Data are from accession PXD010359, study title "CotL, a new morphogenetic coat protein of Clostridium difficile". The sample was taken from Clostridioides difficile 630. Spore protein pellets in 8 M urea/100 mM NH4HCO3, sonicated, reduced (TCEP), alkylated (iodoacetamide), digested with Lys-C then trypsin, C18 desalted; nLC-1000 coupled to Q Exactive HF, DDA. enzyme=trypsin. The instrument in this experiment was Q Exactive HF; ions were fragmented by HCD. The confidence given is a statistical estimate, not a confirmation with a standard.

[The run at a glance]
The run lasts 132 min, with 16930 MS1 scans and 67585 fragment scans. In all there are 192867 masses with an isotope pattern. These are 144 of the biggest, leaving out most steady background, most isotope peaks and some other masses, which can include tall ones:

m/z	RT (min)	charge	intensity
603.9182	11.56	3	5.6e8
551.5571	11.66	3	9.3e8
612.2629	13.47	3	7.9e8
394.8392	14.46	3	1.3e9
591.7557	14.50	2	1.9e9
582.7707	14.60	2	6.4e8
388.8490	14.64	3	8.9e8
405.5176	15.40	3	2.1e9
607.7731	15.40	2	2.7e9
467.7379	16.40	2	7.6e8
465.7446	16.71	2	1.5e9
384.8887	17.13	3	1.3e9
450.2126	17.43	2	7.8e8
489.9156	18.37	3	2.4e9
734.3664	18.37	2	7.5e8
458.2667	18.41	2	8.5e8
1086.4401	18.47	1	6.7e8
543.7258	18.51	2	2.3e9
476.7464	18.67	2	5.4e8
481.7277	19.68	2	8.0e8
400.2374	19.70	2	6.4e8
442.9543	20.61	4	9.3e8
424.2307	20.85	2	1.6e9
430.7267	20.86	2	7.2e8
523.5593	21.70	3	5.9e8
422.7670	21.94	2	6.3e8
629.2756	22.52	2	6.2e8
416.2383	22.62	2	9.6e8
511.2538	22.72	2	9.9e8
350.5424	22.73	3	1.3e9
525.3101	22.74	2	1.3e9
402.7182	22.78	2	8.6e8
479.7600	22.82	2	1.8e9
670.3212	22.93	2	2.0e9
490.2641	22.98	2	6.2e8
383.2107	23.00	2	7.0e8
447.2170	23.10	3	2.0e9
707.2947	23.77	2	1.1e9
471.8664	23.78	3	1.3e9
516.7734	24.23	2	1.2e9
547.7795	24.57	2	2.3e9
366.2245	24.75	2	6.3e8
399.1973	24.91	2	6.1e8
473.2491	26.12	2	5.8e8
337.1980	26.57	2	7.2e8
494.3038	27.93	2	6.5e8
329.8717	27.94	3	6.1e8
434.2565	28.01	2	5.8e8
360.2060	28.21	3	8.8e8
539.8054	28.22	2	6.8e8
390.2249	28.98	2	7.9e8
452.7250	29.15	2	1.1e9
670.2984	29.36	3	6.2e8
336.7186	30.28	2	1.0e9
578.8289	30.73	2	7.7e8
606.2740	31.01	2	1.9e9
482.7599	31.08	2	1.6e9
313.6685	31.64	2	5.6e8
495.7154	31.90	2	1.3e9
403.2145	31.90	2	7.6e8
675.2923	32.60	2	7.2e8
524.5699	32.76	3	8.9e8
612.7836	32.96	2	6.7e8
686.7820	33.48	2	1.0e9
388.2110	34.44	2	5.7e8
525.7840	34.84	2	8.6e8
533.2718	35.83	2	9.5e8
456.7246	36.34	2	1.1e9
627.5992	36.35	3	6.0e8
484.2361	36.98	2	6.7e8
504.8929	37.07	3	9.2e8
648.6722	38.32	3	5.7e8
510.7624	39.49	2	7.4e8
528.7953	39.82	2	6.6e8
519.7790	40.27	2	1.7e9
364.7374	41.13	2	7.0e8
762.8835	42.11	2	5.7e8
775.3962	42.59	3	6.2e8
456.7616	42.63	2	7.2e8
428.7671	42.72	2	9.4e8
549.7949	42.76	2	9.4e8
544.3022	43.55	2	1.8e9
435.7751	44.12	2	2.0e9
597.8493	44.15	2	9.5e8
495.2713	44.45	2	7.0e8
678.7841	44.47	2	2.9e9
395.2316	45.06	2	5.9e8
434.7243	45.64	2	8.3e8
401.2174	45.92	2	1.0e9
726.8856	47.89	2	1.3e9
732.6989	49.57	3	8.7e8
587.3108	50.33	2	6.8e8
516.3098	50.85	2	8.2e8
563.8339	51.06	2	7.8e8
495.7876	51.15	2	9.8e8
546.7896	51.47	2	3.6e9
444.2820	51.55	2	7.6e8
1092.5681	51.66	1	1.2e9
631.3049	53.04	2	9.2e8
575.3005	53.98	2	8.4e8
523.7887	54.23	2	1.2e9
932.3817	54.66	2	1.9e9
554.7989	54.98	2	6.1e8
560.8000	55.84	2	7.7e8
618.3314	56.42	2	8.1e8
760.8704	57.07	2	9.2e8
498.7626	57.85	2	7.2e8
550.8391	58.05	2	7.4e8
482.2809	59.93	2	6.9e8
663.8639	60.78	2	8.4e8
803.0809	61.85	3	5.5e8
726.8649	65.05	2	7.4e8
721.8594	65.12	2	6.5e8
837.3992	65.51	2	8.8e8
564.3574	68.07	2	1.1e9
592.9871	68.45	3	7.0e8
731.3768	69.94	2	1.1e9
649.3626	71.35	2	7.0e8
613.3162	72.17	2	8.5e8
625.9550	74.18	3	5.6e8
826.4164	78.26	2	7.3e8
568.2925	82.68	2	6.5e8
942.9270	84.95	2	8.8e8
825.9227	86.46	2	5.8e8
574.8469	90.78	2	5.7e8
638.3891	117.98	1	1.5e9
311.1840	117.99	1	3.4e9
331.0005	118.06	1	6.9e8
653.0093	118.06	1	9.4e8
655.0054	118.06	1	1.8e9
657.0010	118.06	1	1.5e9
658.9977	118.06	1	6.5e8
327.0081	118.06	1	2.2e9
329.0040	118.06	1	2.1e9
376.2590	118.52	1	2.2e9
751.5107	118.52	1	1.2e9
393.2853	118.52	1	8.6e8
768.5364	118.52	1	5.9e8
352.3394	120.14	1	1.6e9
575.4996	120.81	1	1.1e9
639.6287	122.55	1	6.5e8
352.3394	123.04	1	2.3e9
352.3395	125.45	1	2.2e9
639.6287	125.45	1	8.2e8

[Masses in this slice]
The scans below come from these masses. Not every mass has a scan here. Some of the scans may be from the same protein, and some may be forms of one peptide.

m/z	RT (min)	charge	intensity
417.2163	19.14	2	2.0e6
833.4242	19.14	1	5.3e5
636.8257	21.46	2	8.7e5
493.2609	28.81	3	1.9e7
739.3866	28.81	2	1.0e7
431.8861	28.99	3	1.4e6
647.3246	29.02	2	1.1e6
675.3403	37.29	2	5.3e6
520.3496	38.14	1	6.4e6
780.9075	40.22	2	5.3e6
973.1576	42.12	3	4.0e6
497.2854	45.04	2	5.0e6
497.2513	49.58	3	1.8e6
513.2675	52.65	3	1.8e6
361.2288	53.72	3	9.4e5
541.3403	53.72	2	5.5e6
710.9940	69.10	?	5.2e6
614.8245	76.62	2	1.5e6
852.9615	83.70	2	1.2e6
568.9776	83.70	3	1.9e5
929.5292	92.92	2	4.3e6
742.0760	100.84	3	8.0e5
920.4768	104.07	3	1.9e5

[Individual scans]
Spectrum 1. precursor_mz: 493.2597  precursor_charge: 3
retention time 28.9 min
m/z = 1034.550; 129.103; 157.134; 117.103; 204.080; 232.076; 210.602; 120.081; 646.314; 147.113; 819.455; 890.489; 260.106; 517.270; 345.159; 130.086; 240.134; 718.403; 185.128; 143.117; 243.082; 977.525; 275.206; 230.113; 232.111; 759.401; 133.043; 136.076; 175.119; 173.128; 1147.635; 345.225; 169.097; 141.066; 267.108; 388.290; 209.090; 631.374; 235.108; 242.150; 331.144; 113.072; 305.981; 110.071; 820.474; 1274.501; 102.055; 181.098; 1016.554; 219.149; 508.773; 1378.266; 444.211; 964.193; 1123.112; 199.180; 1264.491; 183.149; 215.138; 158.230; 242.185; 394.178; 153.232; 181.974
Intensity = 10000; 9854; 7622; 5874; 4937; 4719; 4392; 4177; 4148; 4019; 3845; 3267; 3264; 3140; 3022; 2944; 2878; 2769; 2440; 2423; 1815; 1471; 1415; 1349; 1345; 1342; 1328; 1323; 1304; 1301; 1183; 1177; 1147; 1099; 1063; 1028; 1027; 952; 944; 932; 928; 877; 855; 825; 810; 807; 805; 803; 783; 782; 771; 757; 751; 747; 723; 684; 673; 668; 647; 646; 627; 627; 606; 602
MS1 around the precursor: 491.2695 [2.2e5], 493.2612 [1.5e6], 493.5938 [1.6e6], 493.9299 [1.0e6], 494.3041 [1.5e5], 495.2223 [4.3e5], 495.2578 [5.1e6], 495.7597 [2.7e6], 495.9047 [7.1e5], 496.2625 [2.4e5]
Interpretation: VC[Carbamidomethyl]AIGSATSNELKK, very strong
Source protein: uroporphyrinogen-III C-methyltransferase (cobA + hemD, Q180R8)
Assignments: 102.055: imm. E | 129.103: y1-H2O | 130.086: y1-NH3 | 133.043: imm. C(cam) | 147.113: y1 | 232.111: a2 | 242.150: int. AIG | 260.106: b2 | 275.206: y2 | 331.144: b3 | 345.159: int. C[Carbamidomethyl]AI | 388.290: y3 | 444.211: int. SNEL | 508.773: y10-H2O^2+ | 631.374: y5 | 718.403: y6 | 819.455: y7 | 890.489: y8 | 977.525: y9 | 1016.554: y10-H2O | 1034.550: y10 | 1147.635: y11

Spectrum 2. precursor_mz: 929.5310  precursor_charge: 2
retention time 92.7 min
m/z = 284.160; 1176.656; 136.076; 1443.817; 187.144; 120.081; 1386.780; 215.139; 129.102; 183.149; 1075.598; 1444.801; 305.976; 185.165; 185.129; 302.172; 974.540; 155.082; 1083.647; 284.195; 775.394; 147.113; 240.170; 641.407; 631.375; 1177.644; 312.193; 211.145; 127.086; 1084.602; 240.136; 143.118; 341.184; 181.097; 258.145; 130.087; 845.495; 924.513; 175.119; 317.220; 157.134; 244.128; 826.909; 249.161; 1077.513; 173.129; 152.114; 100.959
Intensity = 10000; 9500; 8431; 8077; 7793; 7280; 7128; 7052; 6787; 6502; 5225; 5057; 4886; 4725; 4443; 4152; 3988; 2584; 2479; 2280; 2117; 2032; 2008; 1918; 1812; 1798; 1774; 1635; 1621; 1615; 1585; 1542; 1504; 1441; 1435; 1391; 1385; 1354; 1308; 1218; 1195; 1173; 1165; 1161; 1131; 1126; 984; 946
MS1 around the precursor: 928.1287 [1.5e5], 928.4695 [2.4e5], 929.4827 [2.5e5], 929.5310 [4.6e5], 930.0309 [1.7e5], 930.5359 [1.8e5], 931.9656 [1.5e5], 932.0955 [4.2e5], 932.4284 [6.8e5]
Interpretation: TLSIGPITTETINSLGIK, very strong
Source protein: uroporphyrinogen-III C-methyltransferase (cobA + hemD, Q180R8)
Assignments: 127.086: int. GP-CO | 129.102: y1-H2O | 130.087: y1-NH3 | 147.113: y1 | 155.082: int. GP | 183.149: int. PI-CO | 187.144: a2 | 211.145: int. PI | 215.139: b2 | 240.136: int. SIG-H2O | 258.145: int. SIG | 284.160: b3-H2O | 284.195: int. LGI | 302.172: b3 | 312.193: int. PIT | 317.220: y3 | 631.375: y6 | 845.495: y8 | 974.540: y9 | 1075.598: y10 | 1176.656: y11 | 1386.780: y13 | 1443.817: y14

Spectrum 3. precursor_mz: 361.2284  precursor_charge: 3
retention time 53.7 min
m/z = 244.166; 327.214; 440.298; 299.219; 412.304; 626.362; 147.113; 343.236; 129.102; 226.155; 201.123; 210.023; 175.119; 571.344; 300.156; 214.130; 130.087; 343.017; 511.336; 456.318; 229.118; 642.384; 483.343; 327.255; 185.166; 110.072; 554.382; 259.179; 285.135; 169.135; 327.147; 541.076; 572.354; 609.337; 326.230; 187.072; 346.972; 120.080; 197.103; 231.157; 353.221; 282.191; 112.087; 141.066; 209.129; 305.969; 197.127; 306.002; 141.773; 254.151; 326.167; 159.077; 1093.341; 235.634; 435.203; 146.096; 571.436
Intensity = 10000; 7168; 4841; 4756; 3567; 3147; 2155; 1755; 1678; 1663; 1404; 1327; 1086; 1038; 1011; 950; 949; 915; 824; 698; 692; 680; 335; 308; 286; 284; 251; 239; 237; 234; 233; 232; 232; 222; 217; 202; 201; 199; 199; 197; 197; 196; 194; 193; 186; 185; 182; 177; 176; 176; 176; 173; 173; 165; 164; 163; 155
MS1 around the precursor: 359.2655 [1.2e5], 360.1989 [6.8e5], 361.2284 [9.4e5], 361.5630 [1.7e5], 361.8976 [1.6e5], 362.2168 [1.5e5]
Interpretation: RGIIADIVPK, very strong
Source protein: uroporphyrinogen-III C-methyltransferase (cobA + hemD, Q180R8)
Assignments: 112.087: imm. R-NH3 | 129.102: y1-H2O | 130.087: y1-NH3 | 147.113: y1 | 159.077: int. AD-CO | 169.135: int. VP-CO | 187.072: int. AD | 197.103: b2-NH3 | 197.127: int. VP | 201.123: int. DI-CO | 214.130: b2 | 226.155: y2-H2O | 229.118: int. DI | 244.166: y2 | 299.219: a3 | 300.156: int. IAD | 327.214: b3 | 343.236: y3 | 412.304: a4 | 440.298: b4 | 456.318: y4 | 483.343: a5 | 511.336: b5 | 571.344: y5 | 609.337: b6-NH3 | 626.362: b6 | 642.384: y6

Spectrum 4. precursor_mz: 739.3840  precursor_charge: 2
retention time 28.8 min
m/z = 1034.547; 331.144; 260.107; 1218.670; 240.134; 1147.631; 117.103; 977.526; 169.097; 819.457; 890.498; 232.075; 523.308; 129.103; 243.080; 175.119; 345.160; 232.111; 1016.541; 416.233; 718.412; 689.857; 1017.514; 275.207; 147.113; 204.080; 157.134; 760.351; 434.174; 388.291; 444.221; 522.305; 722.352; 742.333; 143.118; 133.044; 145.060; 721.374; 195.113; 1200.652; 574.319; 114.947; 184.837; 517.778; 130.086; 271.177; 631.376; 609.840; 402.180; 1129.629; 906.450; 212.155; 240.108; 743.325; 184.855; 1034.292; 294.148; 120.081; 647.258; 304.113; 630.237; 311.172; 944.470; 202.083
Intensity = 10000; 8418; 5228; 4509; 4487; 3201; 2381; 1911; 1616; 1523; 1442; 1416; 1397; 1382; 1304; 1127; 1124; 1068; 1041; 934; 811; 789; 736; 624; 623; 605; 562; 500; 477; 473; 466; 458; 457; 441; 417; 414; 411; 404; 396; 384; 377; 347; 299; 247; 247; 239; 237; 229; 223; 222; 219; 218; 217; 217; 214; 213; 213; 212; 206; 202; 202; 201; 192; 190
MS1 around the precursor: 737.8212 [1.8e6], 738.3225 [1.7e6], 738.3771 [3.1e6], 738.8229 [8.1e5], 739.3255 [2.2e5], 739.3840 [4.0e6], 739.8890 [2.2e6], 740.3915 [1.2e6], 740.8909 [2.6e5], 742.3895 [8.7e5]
The same neutral mass as scan 1, at another charge and at about the same time. Recurring here: that scan's y3, y5, y6, y7, y8, y9, y10 and y11.
Interpretation: VC[Carbamidomethyl]AIGSATSNELKK, very strong
Source protein: uroporphyrinogen-III C-methyltransferase (cobA + hemD, Q180R8)
Assignments: 129.103: y1-H2O | 130.086: y1-NH3 | 133.044: imm. C(cam) | 145.060: int. GS | 147.113: y1 | 202.083: int. SN | 204.080: int. C[Carbamidomethyl]A-CO | 232.075: int. C[Carbamidomethyl]A | 232.111: a2 | 260.107: b2 | 275.207: y2 | 331.144: b3 | 345.160: int. C[Carbamidomethyl]AI | 388.291: y3 | 402.180: int. C[Carbamidomethyl]AIG | 517.778: y10^2+ | 574.319: y11^2+ | 609.840: y12^2+ | 631.376: y5 | 689.857: y13^2+ | 718.412: y6 | 819.457: y7 | 890.498: y8 | 977.526: y9 | 1016.541: y10-H2O | 1017.514: y10-NH3 | 1034.547: y10 | 1129.629: y11-H2O | 1147.631: y11 | 1200.652: y12-H2O | 1218.670: y12

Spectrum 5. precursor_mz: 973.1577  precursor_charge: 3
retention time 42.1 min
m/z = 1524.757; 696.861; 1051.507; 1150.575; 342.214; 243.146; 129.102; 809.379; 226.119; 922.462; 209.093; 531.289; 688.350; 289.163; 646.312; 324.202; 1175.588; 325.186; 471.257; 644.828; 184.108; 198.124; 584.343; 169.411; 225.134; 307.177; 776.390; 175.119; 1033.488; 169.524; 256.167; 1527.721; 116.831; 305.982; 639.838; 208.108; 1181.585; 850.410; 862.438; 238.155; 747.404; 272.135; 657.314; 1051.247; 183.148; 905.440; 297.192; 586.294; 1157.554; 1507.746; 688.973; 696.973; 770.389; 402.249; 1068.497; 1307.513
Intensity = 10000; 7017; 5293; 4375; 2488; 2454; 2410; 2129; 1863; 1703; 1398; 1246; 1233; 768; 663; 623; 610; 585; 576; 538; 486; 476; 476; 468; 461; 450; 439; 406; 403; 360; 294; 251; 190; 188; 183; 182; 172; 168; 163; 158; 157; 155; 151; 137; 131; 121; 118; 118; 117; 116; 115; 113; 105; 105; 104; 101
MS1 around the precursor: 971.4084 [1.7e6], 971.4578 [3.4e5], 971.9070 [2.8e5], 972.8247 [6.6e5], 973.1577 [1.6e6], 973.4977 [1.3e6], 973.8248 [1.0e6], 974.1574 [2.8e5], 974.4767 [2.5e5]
Interpretation: unidentified

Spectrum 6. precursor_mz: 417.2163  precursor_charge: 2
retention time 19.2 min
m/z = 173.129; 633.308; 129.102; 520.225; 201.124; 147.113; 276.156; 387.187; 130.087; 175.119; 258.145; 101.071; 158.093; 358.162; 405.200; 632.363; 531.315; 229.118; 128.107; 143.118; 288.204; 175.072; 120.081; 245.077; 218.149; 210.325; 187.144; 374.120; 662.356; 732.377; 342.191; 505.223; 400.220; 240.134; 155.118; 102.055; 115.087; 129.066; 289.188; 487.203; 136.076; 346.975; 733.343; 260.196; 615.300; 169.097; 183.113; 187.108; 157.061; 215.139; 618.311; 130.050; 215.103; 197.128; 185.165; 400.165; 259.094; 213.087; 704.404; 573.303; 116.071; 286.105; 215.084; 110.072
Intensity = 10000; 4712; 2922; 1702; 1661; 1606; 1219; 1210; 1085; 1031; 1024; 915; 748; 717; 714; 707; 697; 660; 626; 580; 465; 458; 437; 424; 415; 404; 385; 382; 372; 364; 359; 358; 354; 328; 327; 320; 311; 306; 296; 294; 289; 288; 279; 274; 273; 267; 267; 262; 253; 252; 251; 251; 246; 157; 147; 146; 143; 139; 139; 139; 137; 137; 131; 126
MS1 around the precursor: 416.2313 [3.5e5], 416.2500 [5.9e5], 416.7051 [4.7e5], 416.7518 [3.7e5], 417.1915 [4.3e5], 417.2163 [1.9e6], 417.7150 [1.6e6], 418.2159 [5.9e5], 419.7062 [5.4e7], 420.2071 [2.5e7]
Interpretation: TVIDEEK, very strong
Source protein: uroporphyrinogen-III C-methyltransferase (cobA + hemD, Q180R8)
Assignments: 102.055: imm. E | 129.102: y1-H2O | 130.087: y1-NH3 | 147.113: y1 | 173.129: a2 | 183.113: b2-H2O | 201.124: b2 | 229.118: int. ID | 245.077: int. DE | 258.145: y2-H2O | 259.094: int. EE | 276.156: y2 | 358.162: int. IDE | 374.120: int. DEE | 387.187: y3-H2O | 405.200: y3 | 487.203: int. IDEE | 520.225: y4 | 615.300: y5-H2O | 633.308: y5 | 732.377: y6

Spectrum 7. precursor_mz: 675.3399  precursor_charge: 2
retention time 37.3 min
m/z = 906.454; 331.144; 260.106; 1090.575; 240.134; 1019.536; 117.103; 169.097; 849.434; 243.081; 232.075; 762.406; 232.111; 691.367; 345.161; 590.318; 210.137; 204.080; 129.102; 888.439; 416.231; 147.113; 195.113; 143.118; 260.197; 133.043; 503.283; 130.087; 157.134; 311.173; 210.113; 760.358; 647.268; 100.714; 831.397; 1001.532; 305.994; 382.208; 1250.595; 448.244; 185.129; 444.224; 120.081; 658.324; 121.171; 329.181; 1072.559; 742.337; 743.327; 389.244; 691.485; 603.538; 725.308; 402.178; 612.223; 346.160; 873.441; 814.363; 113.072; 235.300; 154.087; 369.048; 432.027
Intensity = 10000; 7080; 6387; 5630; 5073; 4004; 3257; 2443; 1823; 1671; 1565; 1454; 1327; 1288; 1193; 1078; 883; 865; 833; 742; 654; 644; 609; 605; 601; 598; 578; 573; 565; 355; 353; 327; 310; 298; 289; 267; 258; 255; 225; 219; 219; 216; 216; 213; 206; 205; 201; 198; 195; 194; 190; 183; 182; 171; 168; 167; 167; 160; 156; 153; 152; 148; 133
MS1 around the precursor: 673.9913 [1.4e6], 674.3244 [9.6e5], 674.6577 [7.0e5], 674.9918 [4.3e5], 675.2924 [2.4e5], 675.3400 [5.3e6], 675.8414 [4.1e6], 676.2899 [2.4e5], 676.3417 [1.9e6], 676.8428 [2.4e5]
Relative to scan 4, this peptide measures about 128.09 Da lighter. Shared peaks include scan 4's b2, b3 and y1. Moved by the same mass: scan 4's y3 to 260.197 (y2 here), y5 to 503.283 (y4 here), y6 to 590.318 (y5 here), y7 to 691.367 (y6 here), y8 to 762.406 (y7 here).
Interpretation: VC[Carbamidomethyl]AIGSATSNELK, very strong
Source protein: uroporphyrinogen-III C-methyltransferase (cobA + hemD, Q180R8)
Assignments: 129.102: y1-H2O | 130.087: y1-NH3 | 133.043: imm. C(cam) | 147.113: y1 | 157.134: int. AI-CO | 185.129: int. AI | 204.080: int. C[Carbamidomethyl]A-CO | 232.075: int. C[Carbamidomethyl]A | 232.111: a2 | 260.106: b2 | 260.197: y2 | 329.181: int. AIGS | 331.144: b3 | 345.161: int. C[Carbamidomethyl]AI | 389.244: y3 | 402.178: int. C[Carbamidomethyl]AIG | 416.231: a4 | 444.224: b4 | 503.283: y4 | 590.318: y5 | 691.367: y6 | 760.358: b8 | 762.406: y7 | 849.434: y8 | 888.439: y9-H2O | 906.454: y9 | 1001.532: y10-H2O | 1019.536: y10 | 1072.559: y11-H2O | 1090.575: y11 | 1250.595: y12

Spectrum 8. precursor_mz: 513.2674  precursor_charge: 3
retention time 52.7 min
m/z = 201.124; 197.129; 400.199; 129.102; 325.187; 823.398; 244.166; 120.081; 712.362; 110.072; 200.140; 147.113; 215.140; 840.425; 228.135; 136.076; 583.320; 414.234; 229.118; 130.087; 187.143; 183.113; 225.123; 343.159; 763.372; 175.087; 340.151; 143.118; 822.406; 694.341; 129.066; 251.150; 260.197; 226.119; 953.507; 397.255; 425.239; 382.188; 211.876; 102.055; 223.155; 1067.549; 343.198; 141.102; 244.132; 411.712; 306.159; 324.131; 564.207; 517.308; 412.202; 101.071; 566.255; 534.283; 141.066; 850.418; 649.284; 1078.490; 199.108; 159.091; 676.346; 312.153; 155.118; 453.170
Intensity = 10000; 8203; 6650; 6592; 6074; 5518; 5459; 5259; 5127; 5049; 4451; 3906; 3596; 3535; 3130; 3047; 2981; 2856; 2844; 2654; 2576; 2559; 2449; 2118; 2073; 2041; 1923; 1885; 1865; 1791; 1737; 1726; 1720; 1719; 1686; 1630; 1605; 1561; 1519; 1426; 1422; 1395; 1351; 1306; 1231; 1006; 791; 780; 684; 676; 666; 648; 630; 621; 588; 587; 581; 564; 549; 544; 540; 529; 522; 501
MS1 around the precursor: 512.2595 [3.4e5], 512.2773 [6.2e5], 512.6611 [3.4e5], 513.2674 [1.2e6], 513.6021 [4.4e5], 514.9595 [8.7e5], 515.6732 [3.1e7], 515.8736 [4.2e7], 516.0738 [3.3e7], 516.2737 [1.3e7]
Interpretation: ELDINIQEGEHIK, very strong
Source protein: Calycin-like domain-containing protein (CD630_35610, Q181G2)
Assignments: 101.071: imm. Q | 102.055: a1 | 110.072: imm. H | 129.102: y1-H2O | 130.087: y1-NH3 | 147.113: y1 | 215.140: a2 | 225.123: b2-H2O | 260.197: y2 | 324.131: int. GEH | 340.151: b3-H2O | 343.159: int. DIN | 397.255: y3 | 411.712: y7-H2O^2+ | 412.202: y7-NH3^2+ | 453.170: int. EGEH | 534.283: y9^2+ | 583.320: y5 | 712.362: y6 | 822.406: y7-H2O | 823.398: y7-NH3 | 840.425: y7 | 953.507: y8 | 1067.549: y9

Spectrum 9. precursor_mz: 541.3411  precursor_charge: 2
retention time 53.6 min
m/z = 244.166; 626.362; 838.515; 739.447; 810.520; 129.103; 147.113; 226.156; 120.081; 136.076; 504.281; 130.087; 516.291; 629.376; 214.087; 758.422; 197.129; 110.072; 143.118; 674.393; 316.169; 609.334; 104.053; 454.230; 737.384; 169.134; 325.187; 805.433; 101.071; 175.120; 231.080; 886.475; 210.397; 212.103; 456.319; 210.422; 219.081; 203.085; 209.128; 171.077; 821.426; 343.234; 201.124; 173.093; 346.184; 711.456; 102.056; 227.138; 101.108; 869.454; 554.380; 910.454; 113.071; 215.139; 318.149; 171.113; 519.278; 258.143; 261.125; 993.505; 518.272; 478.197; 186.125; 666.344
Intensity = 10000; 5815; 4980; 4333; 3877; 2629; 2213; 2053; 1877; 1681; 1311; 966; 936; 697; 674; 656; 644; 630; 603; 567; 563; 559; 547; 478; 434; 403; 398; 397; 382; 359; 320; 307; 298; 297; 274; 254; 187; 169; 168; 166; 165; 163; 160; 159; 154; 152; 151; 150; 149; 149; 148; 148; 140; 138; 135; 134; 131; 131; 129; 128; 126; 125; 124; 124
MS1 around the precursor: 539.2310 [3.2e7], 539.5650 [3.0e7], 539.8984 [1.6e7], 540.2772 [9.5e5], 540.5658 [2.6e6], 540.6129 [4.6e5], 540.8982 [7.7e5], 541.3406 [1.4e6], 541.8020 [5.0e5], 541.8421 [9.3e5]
The same neutral mass as scan 3, in a different charge state and at about the same time. Recurring here: that scan's b6, y1, y2, y3 and y4.
Interpretation: RGIIADIVPK, strong
Source protein: uroporphyrinogen-III C-methyltransferase (cobA + hemD, Q180R8)
Assignments: 101.108: imm. K | 129.103: y1-H2O | 130.087: y1-NH3 | 143.118: int. GI-CO | 147.113: y1 | 169.134: int. VP-CO | 171.113: int. GI | 197.129: int. VP | 226.156: y2-H2O | 227.138: y2-NH3 | 244.166: y2 | 343.234: y3 | 456.319: y4 | 609.334: b6-NH3 | 626.362: b6 | 711.456: a7 | 739.447: b7 | 810.520: a8 | 838.515: b8

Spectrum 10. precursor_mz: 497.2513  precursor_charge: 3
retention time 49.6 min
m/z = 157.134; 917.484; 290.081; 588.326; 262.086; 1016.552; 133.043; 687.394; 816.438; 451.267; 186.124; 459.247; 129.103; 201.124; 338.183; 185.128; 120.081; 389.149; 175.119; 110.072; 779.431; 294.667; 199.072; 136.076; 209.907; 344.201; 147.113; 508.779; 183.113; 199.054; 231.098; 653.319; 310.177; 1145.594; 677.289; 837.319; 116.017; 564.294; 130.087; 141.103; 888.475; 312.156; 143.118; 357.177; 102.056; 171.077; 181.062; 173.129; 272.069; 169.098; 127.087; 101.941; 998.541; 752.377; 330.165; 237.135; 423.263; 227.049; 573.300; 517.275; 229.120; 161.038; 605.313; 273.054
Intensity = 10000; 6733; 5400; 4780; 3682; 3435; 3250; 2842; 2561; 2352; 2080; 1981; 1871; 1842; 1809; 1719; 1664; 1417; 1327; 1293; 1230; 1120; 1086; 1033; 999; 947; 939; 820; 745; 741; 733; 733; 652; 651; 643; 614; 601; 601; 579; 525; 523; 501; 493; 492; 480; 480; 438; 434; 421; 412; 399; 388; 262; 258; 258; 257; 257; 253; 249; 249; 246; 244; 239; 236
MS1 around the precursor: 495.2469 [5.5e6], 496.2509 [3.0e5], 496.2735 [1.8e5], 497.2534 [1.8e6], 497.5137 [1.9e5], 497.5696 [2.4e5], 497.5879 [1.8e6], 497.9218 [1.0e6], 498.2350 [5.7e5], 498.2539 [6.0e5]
Interpretation: AIC[Carbamidomethyl]EVTEVHIYR, very strong
Source protein: uroporphyrinogen-III C-methyltransferase (cobA + hemD, Q180R8)
Assignments: 102.056: imm. E | 110.072: imm. H | 133.043: imm. C(cam) | 136.076: imm. Y | 157.134: a2 | 173.129: int. VT-CO | 175.119: y1 | 183.113: int. VT-H2O | 185.128: b2 | 201.124: int. VT | 229.120: int. EV | 231.098: int. TE | 237.135: int. VH | 262.086: int. C[Carbamidomethyl]E-CO | 272.069: int. C[Carbamidomethyl]E-H2O | 290.081: int. C[Carbamidomethyl]E | 294.667: y4^2+ | 312.156: int. EVT-H2O | 330.165: int. EVT | 338.183: y2 | 344.201: y5^2+ | 389.149: int. C[Carbamidomethyl]EV | 451.267: y3 | 459.247: y7^2+ | 508.779: y8^2+ | 564.294: y9-H2O^2+ | 573.300: y9^2+ | 588.326: y4 | 653.319: y10^2+ | 687.394: y5 | 816.438: y6 | 917.484: y7 | 998.541: y8-H2O | 1016.552: y8 | 1145.594: y9

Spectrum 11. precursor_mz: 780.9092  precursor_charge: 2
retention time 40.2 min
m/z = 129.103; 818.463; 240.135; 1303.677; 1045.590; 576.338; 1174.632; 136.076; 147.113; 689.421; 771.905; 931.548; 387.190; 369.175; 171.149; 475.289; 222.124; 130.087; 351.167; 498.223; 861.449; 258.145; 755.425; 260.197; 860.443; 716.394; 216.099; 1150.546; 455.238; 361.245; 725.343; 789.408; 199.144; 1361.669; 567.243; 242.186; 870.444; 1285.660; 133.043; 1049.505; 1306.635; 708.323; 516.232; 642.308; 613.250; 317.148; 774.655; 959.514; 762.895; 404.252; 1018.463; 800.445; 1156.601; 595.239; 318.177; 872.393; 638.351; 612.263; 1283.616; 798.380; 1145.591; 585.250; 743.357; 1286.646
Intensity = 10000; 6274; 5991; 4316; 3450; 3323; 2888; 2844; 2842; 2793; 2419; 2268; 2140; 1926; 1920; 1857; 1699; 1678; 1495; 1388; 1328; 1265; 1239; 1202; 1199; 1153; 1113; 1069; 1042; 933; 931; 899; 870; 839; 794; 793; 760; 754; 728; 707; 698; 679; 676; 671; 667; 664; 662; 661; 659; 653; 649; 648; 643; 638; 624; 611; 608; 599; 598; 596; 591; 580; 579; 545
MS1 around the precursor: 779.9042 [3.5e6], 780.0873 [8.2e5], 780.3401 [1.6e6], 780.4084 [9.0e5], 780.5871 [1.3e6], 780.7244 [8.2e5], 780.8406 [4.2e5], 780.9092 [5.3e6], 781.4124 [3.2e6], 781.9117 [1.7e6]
Interpretation: EKEENIEITNTIK, very strong
Source protein: Calycin-like domain-containing protein (CD630_35610, Q181G2)
Assignments: 129.103: y1-H2O | 130.087: y1-NH3 | 147.113: y1 | 216.099: int. TN | 240.135: b2-H2O | 242.186: y2-H2O | 258.145: b2 | 260.197: y2 | 317.148: int. TNT | 361.245: y3 | 369.175: b3-H2O | 387.190: b3 | 475.289: y4 | 498.223: b4-H2O | 516.232: b4 | 576.338: y5 | 612.263: b5-H2O | 613.250: b5-NH3 | 642.308: b11-H2O^2+ | 689.421: y6 | 716.394: y12^2+ | 725.343: b6-H2O | 743.357: b6 | 771.905: precursor-H2O^2+ | 800.445: y7-H2O | 818.463: y7 | 872.393: b7 | 931.548: y8 | 1045.590: y9 | 1174.632: y10 | 1283.616: b11-H2O | 1285.660: y11-H2O | 1286.646: y11-NH3 | 1303.677: y11

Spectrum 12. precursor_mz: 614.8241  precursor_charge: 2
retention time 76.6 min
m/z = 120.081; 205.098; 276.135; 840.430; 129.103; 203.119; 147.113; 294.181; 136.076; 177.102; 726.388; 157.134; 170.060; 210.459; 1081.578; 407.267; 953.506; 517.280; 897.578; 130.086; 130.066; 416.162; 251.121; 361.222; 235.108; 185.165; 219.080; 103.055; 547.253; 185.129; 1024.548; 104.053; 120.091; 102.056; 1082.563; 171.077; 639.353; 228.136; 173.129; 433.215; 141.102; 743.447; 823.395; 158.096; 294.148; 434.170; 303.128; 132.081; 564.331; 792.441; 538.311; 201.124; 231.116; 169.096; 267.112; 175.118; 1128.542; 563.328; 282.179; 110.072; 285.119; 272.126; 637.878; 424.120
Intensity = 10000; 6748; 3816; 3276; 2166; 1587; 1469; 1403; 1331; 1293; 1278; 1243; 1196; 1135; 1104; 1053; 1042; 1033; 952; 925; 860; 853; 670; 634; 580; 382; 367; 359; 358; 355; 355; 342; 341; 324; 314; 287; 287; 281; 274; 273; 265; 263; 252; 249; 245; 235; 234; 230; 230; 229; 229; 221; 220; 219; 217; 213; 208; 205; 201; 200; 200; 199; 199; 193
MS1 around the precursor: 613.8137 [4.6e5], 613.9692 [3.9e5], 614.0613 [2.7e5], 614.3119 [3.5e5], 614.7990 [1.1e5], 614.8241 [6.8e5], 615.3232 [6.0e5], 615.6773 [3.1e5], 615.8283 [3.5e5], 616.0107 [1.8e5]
Interpretation: FGAINSTMLFK, very strong
Source protein: Calycin-like domain-containing protein (CD630_35610, Q181G2)
Assignments: 104.053: imm. M | 120.081: imm. F | 129.103: y1-H2O | 130.086: y1-NH3 | 147.113: y1 | 157.134: int. AI-CO | 177.102: a2 | 185.129: int. AI | 205.098: b2 | 228.136: int. IN | 276.135: b3 | 285.119: int. NST-H2O | 294.181: y2 | 303.128: int. NST | 407.267: y3 | 433.215: int. STML | 434.170: int. NSTM | 538.311: y4 | 639.353: y5 | 726.388: y6 | 823.395: y7-NH3 | 840.430: y7 | 953.506: y8 | 1024.548: y9 | 1081.578: y10

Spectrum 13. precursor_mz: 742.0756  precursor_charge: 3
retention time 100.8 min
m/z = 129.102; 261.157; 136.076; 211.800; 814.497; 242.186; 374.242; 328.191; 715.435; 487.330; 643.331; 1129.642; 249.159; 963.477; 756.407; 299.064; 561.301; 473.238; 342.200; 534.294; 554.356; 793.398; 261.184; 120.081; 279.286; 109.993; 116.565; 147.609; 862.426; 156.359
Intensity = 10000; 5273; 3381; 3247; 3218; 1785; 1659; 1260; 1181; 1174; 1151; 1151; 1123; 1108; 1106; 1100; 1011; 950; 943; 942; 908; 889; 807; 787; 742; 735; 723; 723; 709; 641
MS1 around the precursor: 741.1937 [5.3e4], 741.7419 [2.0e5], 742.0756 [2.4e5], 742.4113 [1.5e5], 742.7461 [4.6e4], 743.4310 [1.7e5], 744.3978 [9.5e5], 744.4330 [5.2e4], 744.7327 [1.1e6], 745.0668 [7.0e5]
Interpretation: LYKESATSTIDSLVDLIIKN selected as M+1, strong
Source protein: uroporphyrinogen-III C-methyltransferase (cobA + hemD, Q180R8)
Assignments: 136.076: imm. Y | 242.186: int. IK | 249.159: a2 | 261.157: y2 | 342.200: int. DLI | 374.242: y3 | 487.330: y4 | 534.294: b4 | 715.435: y6 | 793.398: b7 | 814.497: y7 | 862.426: b8-H2O | 963.477: b9-H2O | 1129.642: y10

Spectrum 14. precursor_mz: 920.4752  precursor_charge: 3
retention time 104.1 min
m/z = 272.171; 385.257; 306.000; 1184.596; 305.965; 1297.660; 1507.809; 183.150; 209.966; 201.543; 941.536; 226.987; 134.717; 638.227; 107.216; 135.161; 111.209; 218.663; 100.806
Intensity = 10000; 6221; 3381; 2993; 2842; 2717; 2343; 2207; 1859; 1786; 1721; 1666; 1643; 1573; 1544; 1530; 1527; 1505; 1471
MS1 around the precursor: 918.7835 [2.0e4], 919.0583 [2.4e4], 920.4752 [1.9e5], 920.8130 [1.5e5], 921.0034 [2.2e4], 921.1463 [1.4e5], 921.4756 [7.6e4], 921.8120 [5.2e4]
Interpretation: FVAESLYEELAPILNDDDNILIPR, weak
Source protein: uroporphyrinogen-III C-methyltransferase (cobA + hemD, Q180R8), if the peptide is right
Assignments: 272.171: y2 | 385.257: y3 | 1184.596: y10 | 1297.660: y11 | 1507.809: y13

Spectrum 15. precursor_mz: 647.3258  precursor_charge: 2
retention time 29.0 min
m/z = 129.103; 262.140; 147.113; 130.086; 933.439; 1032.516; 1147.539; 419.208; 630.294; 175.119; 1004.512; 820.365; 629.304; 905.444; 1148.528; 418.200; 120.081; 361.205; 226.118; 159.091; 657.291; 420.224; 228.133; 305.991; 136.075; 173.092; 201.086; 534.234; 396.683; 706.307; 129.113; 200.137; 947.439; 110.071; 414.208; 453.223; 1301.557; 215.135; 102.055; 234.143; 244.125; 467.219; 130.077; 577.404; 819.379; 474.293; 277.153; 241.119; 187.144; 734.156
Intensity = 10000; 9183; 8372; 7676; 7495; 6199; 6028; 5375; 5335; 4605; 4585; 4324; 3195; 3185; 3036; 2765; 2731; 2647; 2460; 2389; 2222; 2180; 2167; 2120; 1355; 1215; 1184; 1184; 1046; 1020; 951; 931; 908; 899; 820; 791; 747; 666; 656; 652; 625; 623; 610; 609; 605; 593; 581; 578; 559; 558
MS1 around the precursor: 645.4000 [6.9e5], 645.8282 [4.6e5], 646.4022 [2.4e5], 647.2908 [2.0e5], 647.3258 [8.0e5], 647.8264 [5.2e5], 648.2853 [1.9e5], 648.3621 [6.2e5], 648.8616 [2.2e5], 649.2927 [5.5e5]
Interpretation: AENARDYLVDK, very strong
Source protein: uroporphyrinogen-III C-methyltransferase (cobA + hemD, Q180R8)
Assignments: 102.055: imm. E | 129.103: y1-H2O | 129.113: imm. R | 130.086: y1-NH3 | 136.075: imm. Y | 147.113: y1 | 173.092: a2 | 201.086: b2 | 244.125: y2-H2O | 262.140: y2 | 277.153: int. YL | 361.205: y3 | 467.219: b8^2+ | 474.293: y4 | 629.304: a6 | 657.291: b6 | 820.365: b7 | 905.444: a8 | 933.439: b8 | 1004.512: a9 | 1032.516: b9 | 1147.539: b10

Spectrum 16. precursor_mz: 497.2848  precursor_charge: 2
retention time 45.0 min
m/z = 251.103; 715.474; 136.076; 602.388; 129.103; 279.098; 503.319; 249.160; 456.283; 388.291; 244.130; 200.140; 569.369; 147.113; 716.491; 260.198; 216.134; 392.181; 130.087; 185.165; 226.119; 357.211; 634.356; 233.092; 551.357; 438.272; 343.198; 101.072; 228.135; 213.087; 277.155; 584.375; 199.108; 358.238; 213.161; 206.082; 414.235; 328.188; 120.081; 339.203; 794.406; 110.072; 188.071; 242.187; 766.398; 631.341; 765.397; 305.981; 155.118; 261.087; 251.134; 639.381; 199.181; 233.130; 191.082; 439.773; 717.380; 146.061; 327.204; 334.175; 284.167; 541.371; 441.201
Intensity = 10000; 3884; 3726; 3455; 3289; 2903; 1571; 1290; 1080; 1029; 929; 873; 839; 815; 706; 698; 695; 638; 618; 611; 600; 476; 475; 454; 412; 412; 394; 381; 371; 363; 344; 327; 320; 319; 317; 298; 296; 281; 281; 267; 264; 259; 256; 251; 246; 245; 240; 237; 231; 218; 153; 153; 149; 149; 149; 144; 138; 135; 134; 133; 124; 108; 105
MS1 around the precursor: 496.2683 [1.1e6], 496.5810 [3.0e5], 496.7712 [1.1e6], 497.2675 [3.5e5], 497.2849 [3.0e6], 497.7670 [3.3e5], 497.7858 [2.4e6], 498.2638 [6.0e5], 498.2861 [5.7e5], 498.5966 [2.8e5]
Interpretation: DYLVDKLK, very strong
Source protein: uroporphyrinogen-III C-methyltransferase (cobA + hemD, Q180R8)
Assignments: 129.103: y1-H2O | 130.087: y1-NH3 | 136.076: imm. Y | 147.113: y1 | 185.165: int. LV-CO | 213.161: int. LV | 216.134: int. DK-CO | 242.187: y2-H2O | 244.130: int. DK | 249.160: int. YL-CO | 251.103: a2 | 260.198: y2 | 261.087: b2-H2O | 277.155: int. YL | 279.098: b2 | 328.188: int. LVD | 343.198: int. VDK | 357.211: int. DKL | 358.238: y6^2+ | 388.291: y3 | 392.181: b3 | 439.773: y7^2+ | 456.283: int. LVDK | 503.319: y4 | 584.375: y5-H2O | 602.388: y5 | 715.474: y6

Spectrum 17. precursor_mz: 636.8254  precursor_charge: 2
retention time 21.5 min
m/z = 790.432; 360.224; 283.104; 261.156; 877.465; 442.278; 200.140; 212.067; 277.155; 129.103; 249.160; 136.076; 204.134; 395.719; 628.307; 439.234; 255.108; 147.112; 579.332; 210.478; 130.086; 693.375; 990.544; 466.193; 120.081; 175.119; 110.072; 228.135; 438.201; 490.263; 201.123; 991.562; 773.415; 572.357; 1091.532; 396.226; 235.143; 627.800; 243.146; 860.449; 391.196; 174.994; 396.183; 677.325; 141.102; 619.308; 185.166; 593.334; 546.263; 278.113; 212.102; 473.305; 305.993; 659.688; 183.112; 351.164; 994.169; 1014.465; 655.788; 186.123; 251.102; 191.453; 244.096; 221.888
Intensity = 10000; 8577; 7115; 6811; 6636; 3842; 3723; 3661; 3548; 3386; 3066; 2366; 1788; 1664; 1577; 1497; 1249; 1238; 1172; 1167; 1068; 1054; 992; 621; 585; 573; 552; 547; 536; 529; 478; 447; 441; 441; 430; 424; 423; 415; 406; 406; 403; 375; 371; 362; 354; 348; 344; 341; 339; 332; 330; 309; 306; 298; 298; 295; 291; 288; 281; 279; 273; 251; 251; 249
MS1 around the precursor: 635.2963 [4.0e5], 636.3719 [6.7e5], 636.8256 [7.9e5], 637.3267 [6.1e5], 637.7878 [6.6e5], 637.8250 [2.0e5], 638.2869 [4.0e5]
Interpretation: unidentified

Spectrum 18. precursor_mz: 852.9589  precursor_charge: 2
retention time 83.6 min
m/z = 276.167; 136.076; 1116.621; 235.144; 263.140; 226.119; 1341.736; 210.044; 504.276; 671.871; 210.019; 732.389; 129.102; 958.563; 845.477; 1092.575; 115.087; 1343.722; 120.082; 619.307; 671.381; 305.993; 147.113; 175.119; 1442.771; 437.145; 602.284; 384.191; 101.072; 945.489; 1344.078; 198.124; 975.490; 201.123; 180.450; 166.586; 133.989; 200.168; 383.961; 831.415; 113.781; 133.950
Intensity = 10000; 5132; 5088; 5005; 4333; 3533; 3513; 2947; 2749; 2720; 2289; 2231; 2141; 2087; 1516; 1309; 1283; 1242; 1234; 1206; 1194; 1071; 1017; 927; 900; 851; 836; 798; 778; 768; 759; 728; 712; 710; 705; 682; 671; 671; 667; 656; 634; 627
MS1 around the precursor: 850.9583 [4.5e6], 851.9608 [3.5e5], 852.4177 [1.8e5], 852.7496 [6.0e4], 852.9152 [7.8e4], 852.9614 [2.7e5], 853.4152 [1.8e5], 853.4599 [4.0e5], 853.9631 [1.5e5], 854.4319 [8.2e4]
Interpretation: YVTPQGTLLIDIDTR, very strong
Source protein: Calycin-like domain-containing protein (CD630_35610, Q181G2)
Assignments: 101.072: imm. Q | 136.076: imm. Y | 175.119: y1 | 198.124: int. PQ-CO | 201.123: int. VT | 226.119: int. PQ | 235.144: a2 | 263.140: b2 | 276.167: y2 | 384.191: int. TPQG | 504.276: y4 | 602.284: y5-NH3 | 619.307: y5 | 671.381: y12^2+ | 732.389: y6 | 845.477: y7 | 958.563: y8 | 1116.621: y10 | 1341.736: y12 | 1442.771: y13

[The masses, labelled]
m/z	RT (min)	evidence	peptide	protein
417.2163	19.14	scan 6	TVIDEEK	cobA + hemD
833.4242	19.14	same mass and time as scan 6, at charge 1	TVIDEEK	cobA + hemD
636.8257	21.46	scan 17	unknown	-
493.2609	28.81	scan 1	VC[Carbamidomethyl]AIGSATSNELKK	cobA + hemD
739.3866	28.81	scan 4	VC[Carbamidomethyl]AIGSATSNELKK	cobA + hemD
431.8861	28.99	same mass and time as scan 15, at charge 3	AENARDYLVDK	cobA + hemD
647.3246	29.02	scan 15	AENARDYLVDK	cobA + hemD
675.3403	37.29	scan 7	VC[Carbamidomethyl]AIGSATSNELK	cobA + hemD
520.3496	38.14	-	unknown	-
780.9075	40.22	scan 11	EKEENIEITNTIK	Calycin-like domain-containing protein (Q181G2)
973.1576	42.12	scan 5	unknown	-
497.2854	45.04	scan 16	DYLVDKLK	cobA + hemD
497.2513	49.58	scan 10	AIC[Carbamidomethyl]EVTEVHIYR	cobA + hemD
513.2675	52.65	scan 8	ELDINIQEGEHIK	Calycin-like domain-containing protein (Q181G2)
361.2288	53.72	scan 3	RGIIADIVPK	cobA + hemD
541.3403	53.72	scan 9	RGIIADIVPK	cobA + hemD
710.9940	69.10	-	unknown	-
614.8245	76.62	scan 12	FGAINSTMLFK	Calycin-like domain-containing protein (Q181G2)
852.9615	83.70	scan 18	YVTPQGTLLIDIDTR	Calycin-like domain-containing protein (Q181G2)
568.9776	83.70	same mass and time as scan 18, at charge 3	YVTPQGTLLIDIDTR	Calycin-like domain-containing protein (Q181G2)
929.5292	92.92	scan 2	TLSIGPITTETINSLGIK	cobA + hemD
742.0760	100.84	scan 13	LYKESATSTIDSLVDLIIKN selected as M+1	cobA + hemD
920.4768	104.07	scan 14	FVAESLYEELAPILNDDDNILIPR (uncertain)	cobA + hemD, if the peptide is right

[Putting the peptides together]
- Scans 1, 2, 3, 4, 6, 7, 9, 10, 13, 15 and 16: 9 peptides of uroporphyrinogen-III C-methyltransferase (cobA + hemD, Q180R8). These scans cover residues 338-361, 387-418 and 462-499 of its 499 residues. Scan 14 may belong here too.
- Scans 8, 11, 12 and 18: 4 peptides of Calycin-like domain-containing protein (CD630_35610, Q181G2). These scans cover residues 42-54, 65-75 and 84-111 of its 137 residues.